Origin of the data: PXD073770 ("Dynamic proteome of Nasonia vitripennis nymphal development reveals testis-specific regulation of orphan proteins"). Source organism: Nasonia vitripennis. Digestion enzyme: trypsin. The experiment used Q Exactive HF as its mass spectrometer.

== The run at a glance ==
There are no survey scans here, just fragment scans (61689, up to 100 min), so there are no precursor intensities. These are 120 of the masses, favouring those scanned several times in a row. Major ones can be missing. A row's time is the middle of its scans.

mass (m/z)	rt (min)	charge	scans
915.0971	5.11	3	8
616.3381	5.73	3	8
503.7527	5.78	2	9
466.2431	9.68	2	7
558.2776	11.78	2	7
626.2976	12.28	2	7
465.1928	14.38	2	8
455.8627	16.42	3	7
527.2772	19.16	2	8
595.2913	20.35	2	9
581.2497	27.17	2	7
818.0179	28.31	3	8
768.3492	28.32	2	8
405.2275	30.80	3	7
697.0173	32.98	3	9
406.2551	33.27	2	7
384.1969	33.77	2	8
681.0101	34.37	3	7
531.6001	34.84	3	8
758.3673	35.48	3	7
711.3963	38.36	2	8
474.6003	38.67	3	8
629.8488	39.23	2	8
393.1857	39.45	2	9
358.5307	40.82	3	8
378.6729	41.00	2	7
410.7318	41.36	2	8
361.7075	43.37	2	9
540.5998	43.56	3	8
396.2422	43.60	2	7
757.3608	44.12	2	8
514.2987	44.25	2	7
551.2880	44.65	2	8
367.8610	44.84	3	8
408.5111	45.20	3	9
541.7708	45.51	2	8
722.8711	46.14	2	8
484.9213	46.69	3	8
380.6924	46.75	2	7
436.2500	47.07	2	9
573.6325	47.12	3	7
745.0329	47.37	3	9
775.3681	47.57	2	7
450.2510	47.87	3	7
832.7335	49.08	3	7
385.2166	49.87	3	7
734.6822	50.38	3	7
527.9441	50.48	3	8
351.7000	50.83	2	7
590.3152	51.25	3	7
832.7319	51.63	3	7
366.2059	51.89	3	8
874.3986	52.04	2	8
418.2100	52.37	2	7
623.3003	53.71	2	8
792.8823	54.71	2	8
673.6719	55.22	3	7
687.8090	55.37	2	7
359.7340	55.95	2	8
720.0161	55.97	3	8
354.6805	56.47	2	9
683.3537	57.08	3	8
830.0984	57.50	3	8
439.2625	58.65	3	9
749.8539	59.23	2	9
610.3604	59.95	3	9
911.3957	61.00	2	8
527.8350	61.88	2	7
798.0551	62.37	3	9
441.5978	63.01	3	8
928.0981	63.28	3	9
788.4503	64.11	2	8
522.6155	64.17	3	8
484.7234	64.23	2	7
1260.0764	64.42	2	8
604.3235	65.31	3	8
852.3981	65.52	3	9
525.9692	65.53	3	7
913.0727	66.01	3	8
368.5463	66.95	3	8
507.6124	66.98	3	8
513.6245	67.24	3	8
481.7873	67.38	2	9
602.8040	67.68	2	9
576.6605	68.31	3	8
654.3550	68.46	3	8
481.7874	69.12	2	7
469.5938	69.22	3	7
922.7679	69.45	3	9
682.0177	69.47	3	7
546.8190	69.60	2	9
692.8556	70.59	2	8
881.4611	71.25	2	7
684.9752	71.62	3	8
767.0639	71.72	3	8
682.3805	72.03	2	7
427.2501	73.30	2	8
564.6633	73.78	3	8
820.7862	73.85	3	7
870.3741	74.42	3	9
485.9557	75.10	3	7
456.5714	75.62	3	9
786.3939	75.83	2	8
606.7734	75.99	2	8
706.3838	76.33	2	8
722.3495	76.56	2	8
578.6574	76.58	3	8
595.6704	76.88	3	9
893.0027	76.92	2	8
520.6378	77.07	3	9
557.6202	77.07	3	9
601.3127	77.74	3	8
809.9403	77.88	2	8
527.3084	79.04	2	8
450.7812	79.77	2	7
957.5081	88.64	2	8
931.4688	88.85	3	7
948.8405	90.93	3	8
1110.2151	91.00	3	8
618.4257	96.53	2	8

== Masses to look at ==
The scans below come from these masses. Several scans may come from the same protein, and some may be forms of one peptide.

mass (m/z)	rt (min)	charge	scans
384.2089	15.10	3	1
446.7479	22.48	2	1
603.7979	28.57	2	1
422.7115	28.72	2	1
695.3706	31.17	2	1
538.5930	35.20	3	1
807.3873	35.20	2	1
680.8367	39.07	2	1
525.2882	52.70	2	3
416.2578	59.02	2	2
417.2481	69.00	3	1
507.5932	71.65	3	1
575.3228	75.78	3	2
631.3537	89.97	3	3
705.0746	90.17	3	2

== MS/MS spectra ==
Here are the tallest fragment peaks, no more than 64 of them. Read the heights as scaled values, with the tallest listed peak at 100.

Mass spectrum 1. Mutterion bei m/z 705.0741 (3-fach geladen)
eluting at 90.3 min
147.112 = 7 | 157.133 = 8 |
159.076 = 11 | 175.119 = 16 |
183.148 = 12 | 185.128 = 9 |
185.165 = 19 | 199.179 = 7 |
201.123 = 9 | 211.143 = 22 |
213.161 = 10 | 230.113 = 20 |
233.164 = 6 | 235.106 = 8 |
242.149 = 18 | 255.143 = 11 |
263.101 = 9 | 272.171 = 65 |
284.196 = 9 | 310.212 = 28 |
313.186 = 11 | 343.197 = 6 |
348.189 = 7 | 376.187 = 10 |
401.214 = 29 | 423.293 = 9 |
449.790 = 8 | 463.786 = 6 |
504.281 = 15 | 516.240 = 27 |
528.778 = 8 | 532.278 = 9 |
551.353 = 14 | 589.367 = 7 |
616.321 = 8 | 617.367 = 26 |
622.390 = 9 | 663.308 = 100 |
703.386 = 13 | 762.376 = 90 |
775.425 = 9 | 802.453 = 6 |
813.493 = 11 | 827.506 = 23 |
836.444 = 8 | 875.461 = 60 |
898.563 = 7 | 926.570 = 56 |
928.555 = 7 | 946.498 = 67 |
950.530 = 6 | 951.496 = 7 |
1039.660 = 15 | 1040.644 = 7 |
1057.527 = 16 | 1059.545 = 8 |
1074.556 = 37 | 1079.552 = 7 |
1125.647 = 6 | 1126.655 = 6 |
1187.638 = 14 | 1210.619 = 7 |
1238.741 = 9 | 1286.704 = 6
First choice: LKDFIPLVIQALVFDEPR
ID confidence: 0.99
Fragment assignments: int. AL-CO 157.133, y1 175.119, int. IP-CO 183.148, int. AL 185.128, int. LV-CO 185.165, int. IP 211.143, int. LV 213.161, int. DF-CO 235.106, int. IQ 242.149, y2-NH3 255.143, int. DF 263.101, y2 272.171, int. ALV 284.196, int. PLV 310.212, int. IQA 313.186, int. DFI 376.187, y3 401.214, int. IPLV 423.293, b8++ 463.786, b4 504.281, y4 516.240, y9-H2O++ 528.778, int. PLVIQ 551.353, a5 589.367, b5 617.367, int. PLVIQA 622.390, y5 663.308, y6 762.376, b7 827.506, y7 875.461, b8 926.570, y8 946.498, b9 1039.660, y9-NH3 1057.527, y9 1074.556, y10 1187.638, b11 1238.741, y11 1286.704

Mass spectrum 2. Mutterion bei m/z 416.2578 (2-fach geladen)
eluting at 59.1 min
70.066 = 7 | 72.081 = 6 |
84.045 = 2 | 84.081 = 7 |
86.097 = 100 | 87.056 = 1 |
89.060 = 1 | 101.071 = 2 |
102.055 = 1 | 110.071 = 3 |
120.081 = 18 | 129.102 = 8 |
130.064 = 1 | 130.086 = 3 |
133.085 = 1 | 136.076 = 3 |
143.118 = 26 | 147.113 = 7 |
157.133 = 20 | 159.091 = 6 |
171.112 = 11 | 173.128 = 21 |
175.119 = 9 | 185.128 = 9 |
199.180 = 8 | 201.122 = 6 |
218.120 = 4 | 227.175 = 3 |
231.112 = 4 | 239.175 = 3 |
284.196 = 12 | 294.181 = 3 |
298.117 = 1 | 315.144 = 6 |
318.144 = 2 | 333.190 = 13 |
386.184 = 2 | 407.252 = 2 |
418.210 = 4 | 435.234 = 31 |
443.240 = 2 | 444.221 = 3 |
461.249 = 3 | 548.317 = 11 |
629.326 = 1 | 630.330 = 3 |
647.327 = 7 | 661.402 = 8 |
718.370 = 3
First choice: GLLLPYR
ID confidence: 0.95
Fragment assignments: immonium P 70.066, immonium L/I 86.097, immonium Y 136.076, a2 143.118, b2 171.112, y1 175.119, int. LL-CO 199.180, int. LL 227.175, b3 284.196, precursor-H2O++ 407.252, y3-NH3 418.210, y3 435.234, y4 548.317, y5 661.402

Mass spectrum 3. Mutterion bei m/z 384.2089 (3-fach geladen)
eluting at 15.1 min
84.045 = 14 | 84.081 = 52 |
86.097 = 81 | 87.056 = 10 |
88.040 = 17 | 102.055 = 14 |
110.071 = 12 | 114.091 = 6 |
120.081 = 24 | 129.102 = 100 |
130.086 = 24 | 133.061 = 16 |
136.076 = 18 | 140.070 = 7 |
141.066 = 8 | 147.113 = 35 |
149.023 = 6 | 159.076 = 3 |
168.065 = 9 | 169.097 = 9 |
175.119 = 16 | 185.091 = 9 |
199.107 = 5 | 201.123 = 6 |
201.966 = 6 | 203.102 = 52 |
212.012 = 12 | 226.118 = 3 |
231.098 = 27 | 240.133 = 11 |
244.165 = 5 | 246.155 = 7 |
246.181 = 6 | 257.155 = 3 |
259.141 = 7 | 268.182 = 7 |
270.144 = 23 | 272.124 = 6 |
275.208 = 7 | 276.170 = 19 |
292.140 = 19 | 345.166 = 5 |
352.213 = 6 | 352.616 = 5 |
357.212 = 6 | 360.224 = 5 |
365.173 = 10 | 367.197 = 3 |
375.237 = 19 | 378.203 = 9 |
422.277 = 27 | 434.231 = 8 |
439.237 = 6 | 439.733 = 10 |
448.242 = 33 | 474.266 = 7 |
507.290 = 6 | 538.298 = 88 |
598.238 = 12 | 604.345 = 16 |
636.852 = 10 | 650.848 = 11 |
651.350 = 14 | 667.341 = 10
First choice: EKNEDIFKK
ID confidence: 0.99
Fragment assignments: immonium E-H2O 84.045, immonium K-NH3 84.081, immonium L/I 86.097, immonium N 87.056, immonium D 88.040, a1 102.055, immonium F 120.081, y1-H2O 129.102, y1-NH3 130.086, y1 147.113, b2-H2O 240.133, y4++ 268.182, y2 275.208, b6++ 365.173, precursor-H2O+++ 378.203, y3 422.277

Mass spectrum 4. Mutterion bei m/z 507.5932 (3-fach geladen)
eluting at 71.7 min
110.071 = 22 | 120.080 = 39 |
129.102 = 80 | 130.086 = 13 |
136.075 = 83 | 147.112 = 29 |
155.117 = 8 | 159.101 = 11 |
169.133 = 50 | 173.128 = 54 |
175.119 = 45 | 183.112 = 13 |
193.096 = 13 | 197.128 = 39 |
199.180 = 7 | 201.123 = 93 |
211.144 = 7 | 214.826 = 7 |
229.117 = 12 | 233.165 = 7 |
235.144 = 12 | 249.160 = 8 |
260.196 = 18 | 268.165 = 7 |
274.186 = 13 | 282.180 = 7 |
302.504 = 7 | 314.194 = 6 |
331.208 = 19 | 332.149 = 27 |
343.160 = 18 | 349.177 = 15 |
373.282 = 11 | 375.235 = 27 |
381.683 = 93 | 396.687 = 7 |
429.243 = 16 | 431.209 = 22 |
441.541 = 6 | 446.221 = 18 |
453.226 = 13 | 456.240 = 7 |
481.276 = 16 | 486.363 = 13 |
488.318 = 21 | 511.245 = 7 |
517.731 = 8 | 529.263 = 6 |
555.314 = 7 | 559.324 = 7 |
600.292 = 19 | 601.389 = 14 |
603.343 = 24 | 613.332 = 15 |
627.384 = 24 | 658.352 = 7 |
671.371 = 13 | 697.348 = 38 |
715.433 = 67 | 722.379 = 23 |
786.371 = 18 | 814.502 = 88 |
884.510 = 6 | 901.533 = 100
First choice: none found

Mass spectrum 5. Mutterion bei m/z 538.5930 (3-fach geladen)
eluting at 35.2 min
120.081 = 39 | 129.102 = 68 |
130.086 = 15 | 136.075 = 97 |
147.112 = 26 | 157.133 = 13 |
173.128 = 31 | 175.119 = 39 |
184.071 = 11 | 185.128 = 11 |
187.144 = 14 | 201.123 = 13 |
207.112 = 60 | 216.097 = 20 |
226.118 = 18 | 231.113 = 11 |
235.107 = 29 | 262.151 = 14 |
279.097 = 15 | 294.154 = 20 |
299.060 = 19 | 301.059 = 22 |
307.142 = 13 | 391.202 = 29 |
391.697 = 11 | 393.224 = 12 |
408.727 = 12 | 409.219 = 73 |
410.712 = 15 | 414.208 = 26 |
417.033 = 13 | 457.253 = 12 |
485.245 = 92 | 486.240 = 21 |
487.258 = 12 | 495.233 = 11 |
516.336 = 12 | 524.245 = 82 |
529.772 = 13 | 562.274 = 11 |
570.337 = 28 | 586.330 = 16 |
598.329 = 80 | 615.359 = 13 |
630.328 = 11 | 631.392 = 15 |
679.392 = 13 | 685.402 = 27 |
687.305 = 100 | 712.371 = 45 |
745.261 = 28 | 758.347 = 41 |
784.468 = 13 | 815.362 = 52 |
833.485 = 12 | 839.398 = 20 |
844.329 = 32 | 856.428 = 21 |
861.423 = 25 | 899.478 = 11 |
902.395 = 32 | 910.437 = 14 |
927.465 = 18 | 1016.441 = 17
First choice: RQEAINSGAYDFSR
ID confidence: 0.99
Fragment assignments: immonium F 120.081, immonium Y 136.075, int. AI-CO 157.133, y1 175.119, int. AI 185.128, int. AY-CO 207.112, int. SGA 216.097, int. AY 235.107, y2 262.151, int. YD 279.097, b7-NH3++ 391.697, y3 409.219, b3 414.208, a4 457.253, b4 485.245, y4 524.245, a5 570.337, b5 598.329, y5 687.305, b6 712.371, y6 758.347, y7 815.362, b8-NH3 839.398, b8 856.428, y8 902.395, b9-NH3 910.437, b9 927.465, y9 1016.441

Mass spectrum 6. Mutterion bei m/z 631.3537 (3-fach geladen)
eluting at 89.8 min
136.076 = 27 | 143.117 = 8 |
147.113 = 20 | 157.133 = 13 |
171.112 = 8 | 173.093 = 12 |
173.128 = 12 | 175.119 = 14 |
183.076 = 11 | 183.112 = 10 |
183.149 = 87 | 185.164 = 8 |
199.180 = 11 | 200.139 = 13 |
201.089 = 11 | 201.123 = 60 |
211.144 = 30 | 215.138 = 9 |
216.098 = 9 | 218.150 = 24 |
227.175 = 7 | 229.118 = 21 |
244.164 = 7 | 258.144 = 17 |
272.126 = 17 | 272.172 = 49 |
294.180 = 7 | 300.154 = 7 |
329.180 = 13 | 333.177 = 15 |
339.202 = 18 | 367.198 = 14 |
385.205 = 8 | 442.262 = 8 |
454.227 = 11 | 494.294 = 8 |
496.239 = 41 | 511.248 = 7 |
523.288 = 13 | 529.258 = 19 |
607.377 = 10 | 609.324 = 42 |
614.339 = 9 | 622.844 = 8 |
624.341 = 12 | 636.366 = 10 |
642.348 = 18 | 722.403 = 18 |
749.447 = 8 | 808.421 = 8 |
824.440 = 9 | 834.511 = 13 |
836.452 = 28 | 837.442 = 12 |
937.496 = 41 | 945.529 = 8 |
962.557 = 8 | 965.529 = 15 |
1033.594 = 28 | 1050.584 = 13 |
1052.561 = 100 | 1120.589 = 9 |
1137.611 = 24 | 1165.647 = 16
First choice: EAAISGILSLTNLIYDAK
ID confidence: 0.99
Fragment assignments: immonium Y 136.076, int. GI-CO 143.117, y1 147.113, int. GI 171.112, a2 173.093, b2-H2O 183.076, int. IL-CO 199.180, y2-H2O 200.139, b2 201.089, y2-NH3 201.123, int. LT 215.138, int. TN 216.098, y2 218.150, int. IL 227.175, int. ISG 258.144, b3 272.126, int. LTN 329.180, y3 333.177, b4-H2O 367.198, b4 385.205, int. LTNL 442.262, b5-H2O 454.227, y4 496.239, b6-H2O 511.248, b6 529.258, y5 609.324, b7-H2O 624.341, b7 642.348, y6 722.403, b9-H2O 824.440, y7 836.452, y8 937.496, y9 1050.584, y10-NH3 1120.589, y10 1137.611

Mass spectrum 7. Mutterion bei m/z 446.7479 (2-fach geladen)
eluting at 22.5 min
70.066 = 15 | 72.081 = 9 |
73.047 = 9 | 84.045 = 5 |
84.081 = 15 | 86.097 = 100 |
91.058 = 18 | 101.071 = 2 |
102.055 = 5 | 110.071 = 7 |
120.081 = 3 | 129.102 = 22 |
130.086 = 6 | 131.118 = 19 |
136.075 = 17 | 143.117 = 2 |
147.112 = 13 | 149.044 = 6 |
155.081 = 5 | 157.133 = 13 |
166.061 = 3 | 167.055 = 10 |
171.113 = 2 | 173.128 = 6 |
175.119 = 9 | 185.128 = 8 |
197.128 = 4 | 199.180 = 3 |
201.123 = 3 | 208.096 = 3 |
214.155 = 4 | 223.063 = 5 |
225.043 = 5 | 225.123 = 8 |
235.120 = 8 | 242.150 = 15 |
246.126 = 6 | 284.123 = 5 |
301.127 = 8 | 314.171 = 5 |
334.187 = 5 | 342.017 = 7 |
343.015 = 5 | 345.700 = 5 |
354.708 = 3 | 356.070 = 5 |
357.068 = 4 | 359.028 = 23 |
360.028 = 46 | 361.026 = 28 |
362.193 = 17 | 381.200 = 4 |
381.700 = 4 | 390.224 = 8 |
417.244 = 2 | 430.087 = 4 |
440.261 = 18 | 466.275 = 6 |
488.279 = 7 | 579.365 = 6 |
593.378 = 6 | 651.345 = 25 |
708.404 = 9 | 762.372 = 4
First choice: LQYANGVK
ID confidence: 0.99
Fragment assignments: immonium V 72.081, immonium Q-NH3 84.045, immonium K-NH3 84.081, immonium L/I 86.097, immonium Q 101.071, y1-H2O 129.102, y1-NH3 130.086, immonium Y 136.075, y1 147.112, a2 214.155, b2-NH3 225.123, b2 242.150, y4 417.244, y5 488.279, y6 651.345, y7-NH3 762.372

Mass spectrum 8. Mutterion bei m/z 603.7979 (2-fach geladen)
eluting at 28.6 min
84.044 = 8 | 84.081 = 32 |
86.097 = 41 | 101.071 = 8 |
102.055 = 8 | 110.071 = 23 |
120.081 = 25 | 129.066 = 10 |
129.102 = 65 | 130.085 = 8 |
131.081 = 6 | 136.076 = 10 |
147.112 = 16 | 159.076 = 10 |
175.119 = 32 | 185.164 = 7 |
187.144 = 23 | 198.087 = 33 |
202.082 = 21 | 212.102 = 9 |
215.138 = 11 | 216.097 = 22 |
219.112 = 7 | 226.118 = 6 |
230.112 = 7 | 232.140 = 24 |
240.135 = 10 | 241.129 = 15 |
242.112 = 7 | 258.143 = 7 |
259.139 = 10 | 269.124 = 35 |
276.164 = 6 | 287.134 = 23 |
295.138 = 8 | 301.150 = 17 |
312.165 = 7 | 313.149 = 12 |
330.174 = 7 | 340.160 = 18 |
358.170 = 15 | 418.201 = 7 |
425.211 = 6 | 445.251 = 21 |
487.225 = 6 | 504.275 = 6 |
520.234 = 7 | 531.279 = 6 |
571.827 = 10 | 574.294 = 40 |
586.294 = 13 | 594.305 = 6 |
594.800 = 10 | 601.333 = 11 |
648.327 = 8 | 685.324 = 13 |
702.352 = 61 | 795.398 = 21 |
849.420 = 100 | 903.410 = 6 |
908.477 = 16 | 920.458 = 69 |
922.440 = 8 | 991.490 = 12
First choice: AGSAAFQENVGR
ID confidence: 0.99
Fragment assignments: immonium E-H2O 84.044, a2 101.071, immonium E 102.055, immonium F 120.081, b2 129.066, int. SA-CO 131.081, int. SA 159.076, y1 175.119, b3-H2O 198.087, int. SAA-H2O 212.102, b3 216.097, int. AF 219.112, int. SAA 230.112, y2 232.140, a4 259.139, b4-H2O 269.124, b4 287.134, a5 330.174, b5-H2O 340.160, b5 358.170, y7++ 425.211, y4 445.251, b6-H2O 487.225, y5 574.294, y6-NH3 685.324, y6 702.352, y7 849.420, y8 920.458, y9 991.490

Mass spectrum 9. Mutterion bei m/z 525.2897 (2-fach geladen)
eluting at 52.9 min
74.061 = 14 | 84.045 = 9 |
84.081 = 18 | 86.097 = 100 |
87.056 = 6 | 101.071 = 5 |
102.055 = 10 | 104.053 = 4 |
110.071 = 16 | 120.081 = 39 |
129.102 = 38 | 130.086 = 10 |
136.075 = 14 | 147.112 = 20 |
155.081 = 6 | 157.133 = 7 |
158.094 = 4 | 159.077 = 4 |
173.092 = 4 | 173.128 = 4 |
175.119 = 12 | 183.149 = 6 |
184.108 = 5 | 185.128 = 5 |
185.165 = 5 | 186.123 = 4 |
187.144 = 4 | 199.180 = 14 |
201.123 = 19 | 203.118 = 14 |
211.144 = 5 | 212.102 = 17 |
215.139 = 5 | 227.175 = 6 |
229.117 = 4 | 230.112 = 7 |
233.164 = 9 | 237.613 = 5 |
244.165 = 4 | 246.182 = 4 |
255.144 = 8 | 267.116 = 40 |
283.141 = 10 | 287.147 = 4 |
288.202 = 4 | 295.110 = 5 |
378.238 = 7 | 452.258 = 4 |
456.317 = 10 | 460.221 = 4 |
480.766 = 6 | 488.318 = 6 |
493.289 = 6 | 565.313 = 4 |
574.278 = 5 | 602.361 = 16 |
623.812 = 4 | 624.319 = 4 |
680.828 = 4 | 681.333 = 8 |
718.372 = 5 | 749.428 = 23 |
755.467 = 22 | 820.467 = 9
First choice: AGTAFNSLIR
ID confidence: 0.99
Fragment assignments: immonium T 74.061, immonium L/I 86.097, immonium N 87.056, a2 101.071, immonium F 120.081, y1-NH3 158.094, y1 175.119, b3-H2O 212.102, b3 230.112, b4-H2O 283.141, y2 288.202, y8-H2O++ 452.258, y9-H2O++ 480.766, y4 488.318, y5 602.361, y6 749.428, y7 820.467

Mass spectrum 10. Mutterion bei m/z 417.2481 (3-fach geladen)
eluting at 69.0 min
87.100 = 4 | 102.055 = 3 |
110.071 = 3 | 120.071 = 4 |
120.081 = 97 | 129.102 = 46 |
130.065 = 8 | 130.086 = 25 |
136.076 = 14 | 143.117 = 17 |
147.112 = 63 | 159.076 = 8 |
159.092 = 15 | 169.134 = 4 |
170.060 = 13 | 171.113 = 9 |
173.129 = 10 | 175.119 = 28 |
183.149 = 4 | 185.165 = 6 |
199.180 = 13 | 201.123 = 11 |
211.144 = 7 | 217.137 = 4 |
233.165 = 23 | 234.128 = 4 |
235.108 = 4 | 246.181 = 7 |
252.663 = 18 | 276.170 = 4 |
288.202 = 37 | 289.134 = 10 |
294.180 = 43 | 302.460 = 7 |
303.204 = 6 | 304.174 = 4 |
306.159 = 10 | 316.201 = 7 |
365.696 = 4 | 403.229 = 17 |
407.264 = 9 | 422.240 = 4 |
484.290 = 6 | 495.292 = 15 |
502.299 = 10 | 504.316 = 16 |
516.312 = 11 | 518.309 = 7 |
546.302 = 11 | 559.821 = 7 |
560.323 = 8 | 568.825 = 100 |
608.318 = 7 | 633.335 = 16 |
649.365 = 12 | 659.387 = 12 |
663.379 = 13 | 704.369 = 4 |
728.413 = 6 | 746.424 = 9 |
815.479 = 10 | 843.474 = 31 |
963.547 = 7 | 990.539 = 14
First choice: LFRLESPLFK
ID confidence: 0.99
Fragment assignments: immonium E 102.055, immonium F 120.081, y1-H2O 129.102, y1-NH3 130.086, y1 147.112, int. PL-CO 183.149, int. PL 211.144, a2 233.165, y4++ 252.663, y2-H2O 276.170, y2 294.180, int. FR 304.174, y3 407.264, b7++ 422.240, y8++ 495.292, y4 504.316, int. FRLE 546.302, y9-H2O++ 559.821, y9-H2O++ 13C 560.323, y9++ 568.825, b5 659.387, b6-H2O 728.413, b6 746.424, a7 815.479, b7 843.474

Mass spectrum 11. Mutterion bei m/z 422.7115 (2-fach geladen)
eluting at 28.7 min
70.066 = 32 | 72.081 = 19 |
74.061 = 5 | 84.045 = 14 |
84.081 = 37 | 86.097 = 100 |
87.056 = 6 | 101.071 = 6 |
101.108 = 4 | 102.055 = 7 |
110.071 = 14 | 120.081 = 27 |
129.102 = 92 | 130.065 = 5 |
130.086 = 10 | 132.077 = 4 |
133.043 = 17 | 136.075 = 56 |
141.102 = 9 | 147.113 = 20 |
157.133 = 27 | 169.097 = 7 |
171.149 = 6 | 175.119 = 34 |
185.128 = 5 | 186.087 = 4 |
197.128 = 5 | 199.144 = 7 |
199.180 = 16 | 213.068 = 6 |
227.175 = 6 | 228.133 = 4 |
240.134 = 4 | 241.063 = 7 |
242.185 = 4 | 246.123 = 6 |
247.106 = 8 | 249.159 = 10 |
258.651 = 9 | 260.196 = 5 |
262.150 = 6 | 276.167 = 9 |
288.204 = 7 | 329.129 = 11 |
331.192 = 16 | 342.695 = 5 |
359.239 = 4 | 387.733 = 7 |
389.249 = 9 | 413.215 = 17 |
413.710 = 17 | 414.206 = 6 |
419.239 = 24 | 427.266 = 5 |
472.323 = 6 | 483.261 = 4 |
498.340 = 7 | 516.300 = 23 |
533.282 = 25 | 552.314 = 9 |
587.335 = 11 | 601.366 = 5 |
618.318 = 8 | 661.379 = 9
First choice: C(+57.02)PAPMLR
ID confidence: 0.99
Fragment assignments: immonium P 70.066, immonium L/I 86.097, a1 133.043, y1 175.119, y4++ 258.651, y2 288.204, b3 329.129, y6++ 342.695, precursor-H2O++ 413.710, precursor-NH3++ 414.206, y3 419.239, y4 516.300, y5 587.335

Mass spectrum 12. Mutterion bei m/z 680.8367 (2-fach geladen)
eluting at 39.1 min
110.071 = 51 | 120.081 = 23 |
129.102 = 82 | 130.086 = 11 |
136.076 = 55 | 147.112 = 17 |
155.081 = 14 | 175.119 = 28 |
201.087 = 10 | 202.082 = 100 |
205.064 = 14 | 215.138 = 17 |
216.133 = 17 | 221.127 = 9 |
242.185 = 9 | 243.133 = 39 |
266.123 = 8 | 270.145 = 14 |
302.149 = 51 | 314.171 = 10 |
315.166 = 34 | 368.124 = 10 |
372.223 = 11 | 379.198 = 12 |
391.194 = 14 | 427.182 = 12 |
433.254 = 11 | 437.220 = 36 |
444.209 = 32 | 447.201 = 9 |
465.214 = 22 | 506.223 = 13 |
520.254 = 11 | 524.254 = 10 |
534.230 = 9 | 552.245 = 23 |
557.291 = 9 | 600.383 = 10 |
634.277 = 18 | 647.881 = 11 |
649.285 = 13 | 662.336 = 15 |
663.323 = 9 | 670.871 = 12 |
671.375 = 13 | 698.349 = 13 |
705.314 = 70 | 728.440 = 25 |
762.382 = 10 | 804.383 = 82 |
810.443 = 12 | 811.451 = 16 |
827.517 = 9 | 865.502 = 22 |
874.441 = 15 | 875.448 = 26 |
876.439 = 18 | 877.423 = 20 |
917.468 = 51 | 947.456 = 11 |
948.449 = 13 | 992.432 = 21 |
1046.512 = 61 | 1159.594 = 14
First choice: SNIEIVAQDSER
ID confidence: 0.99
Fragment assignments: y1 175.119, b2 202.082, b3 315.166, y3 391.194, b4-NH3 427.182, b4 444.209, y4 506.223, b5 557.291, y5 634.277, y6 705.314, y7 804.383, y8 917.468, y9 1046.512, y10 1159.594

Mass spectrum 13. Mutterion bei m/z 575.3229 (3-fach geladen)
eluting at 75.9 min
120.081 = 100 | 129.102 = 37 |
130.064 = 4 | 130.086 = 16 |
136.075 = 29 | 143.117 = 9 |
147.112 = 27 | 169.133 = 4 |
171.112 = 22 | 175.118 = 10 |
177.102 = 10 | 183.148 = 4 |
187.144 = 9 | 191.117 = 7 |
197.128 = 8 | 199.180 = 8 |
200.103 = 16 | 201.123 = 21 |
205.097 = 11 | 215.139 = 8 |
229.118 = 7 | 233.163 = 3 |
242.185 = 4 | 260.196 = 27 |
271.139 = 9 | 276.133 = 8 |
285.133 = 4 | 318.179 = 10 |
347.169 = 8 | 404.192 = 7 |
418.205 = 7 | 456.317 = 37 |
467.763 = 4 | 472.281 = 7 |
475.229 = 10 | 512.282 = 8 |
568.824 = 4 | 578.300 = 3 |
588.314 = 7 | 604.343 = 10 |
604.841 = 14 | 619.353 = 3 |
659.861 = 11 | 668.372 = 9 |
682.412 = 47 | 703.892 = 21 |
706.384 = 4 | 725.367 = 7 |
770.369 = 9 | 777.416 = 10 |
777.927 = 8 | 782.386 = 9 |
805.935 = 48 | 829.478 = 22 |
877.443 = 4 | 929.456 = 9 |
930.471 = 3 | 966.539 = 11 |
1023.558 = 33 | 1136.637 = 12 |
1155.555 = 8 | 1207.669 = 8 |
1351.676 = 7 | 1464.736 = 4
First choice: IGFAQAIGHFPEPVLK
ID confidence: 0.99
Fragment assignments: immonium F 120.081, y1-H2O 129.102, y1-NH3 130.086, a2 143.117, y1 147.112, int. PV-CO 169.133, b2 171.112, int. GF-CO 177.102, int. PV 197.128, int. AQ 200.103, int. GF 205.097, y2-H2O 242.185, y2 260.196, int. AQA 271.139, int. GFA 276.133, int. HF 285.133, b3 318.179, int. FAQ 347.169, int. GFAQ 404.192, int. FAQA 418.205, y4 456.317, y9++ 512.282, y10++ 568.824, b6 588.314, y11++ 604.343, y11++ 13C 604.841, y12-NH3++ 659.861, y12++ 668.372, y6 682.412, y13++ 703.892, y15++ 805.935, y7 829.478, y8 966.539, y9 1023.558, y10 1136.637, y11 1207.669

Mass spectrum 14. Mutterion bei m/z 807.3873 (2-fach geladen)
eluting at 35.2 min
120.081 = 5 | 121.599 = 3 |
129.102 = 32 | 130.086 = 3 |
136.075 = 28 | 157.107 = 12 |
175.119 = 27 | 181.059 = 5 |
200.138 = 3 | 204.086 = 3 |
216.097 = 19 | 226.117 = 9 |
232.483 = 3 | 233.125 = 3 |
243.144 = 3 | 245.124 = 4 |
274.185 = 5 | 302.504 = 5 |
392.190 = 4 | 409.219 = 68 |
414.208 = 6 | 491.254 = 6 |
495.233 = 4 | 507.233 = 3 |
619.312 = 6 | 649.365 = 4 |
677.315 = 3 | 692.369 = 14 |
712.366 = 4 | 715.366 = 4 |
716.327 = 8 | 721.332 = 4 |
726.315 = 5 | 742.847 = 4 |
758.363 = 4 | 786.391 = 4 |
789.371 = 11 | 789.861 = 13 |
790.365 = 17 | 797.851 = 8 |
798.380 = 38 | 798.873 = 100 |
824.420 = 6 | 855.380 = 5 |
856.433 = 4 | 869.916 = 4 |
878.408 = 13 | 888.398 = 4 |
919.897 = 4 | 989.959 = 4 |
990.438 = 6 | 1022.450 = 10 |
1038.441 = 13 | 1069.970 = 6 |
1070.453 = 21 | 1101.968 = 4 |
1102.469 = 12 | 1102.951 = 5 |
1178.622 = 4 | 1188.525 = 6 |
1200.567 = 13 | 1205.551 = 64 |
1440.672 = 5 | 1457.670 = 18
The same neutral mass as scan 5, in a different charge state and at about the same time. Shared peaks include scan 5's b3, b6, b8, y1 and y3.
First choice: RQEAINSGAYDFSR
ID confidence: 0.90
Fragment assignments: immonium F 120.081, immonium Y 136.075, y1-H2O 157.107, y1 175.119, y2-NH3 245.124, y3-NH3 392.190, y3 409.219, b3 414.208, b6 712.366, precursor-H2O++ 798.380, precursor-NH3++ 798.873, b8 856.433, b11-NH3 1188.525, y11 1200.567, b11 1205.551, y13 1457.670
Likely co-fragmented peptide: SQC(+57.02)GFEGRDPM(+15.99)VC(+57.02)C(+57.02)VQGSATR (3+), giving b2 216.097, y5 491.254, y6 619.312, y8 878.408, y9 1038.441

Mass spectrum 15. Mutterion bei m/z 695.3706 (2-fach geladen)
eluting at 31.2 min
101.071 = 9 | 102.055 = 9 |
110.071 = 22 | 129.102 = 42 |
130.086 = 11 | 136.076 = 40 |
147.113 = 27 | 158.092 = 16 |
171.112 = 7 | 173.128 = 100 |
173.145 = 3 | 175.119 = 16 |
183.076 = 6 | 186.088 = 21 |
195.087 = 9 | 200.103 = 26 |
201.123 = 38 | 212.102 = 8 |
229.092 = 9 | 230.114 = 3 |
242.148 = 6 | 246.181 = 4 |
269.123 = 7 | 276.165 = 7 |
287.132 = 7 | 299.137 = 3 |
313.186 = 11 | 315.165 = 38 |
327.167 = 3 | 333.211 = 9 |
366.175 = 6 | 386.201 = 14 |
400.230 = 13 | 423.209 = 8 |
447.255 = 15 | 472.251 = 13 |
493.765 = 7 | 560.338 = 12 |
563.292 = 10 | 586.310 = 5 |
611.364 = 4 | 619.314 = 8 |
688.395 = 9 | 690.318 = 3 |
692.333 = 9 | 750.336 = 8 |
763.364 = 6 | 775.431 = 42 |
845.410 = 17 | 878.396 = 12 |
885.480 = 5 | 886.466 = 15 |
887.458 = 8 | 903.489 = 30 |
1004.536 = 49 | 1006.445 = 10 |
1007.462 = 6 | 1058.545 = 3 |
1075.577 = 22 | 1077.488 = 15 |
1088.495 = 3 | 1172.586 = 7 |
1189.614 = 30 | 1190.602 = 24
First choice: SINATQSQLNSVK
ID confidence: 0.99
Fragment assignments: immonium Q 101.071, y1-H2O 129.102, y1-NH3 130.086, y1 147.113, int. NA-CO 158.092, a2 173.128, int. NA 186.088, b2 201.123, int. TQ-H2O 212.102, int. TQ 230.114, int. QL 242.148, y2 246.181, int. NAT-H2O 269.123, int. NAT 287.132, b3 315.165, y3 333.211, b4 386.201, y4 447.255, y9-H2O++ 493.765, y5 560.338, y11-H2O++ 586.310, y6 688.395, y7 775.431, y8-H2O 885.480, y8-NH3 886.466, y8 903.489, y9 1004.536, y10-NH3 1058.545, y10 1075.577, y11-NH3 1172.586, y11 1189.614

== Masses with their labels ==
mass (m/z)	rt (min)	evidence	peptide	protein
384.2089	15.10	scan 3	EKNEDIFKK	Tubulin-specific chaperone D (A0A7M7Q0G9)
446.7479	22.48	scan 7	LQYANGVK	Bee-milk protein (A0A7M7QCY3)
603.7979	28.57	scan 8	AGSAAFQENVGR	Tubulin-specific chaperone D (A0A7M7Q0G9)
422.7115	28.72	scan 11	C(+57.02)PAPMLR	Tubulin-specific chaperone D (A0A7M7Q0G9)
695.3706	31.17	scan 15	SINATQSQLNSVK	Tubulin-specific chaperone D (A0A7M7Q0G9)
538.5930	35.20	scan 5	RQEAINSGAYDFSR	Bee-milk protein (A0A7M7QCY3)
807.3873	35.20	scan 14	RQEAINSGAYDFSR	Bee-milk protein (A0A7M7QCY3)
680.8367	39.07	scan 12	SNIEIVAQDSER	Bee-milk protein (A0A7M7QCY3)
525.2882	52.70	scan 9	AGTAFNSLIR	Tubulin-specific chaperone D (A0A7M7Q0G9)
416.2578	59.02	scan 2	GLLLPYR	Tubulin-specific chaperone D (A0A7M7Q0G9)
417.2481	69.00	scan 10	LFRLESPLFK	Bee-milk protein (A0A7M7QCY3)
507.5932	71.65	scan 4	unknown	-
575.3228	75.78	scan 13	IGFAQAIGHFPEPVLK	Tubulin-specific chaperone D (A0A7M7Q0G9)
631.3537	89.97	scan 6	EAAISGILSLTNLIYDAK	Tubulin-specific chaperone D (A0A7M7Q0G9)
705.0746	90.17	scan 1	LKDFIPLVIQALVFDEPR	Tubulin-specific chaperone D (A0A7M7Q0G9)

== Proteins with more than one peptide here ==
- Scans 1, 2, 3, 6, 8, 9, 11, 13 and 15: 9 peptides of Tubulin-specific chaperone D (A0A7M7Q0G9). These scans cover residues 413-437, 492-503, 742-766, 838-855, 887-896, 1044-1056 and 1145-1151 of its 1155 residues.
- Scans 5, 7, 10, 12 and 14: 4 peptides of Bee-milk protein (100113779, A0A7M7QCY3). These scans cover residues 41-54, 211-220 and 331-350 of its 426 residues.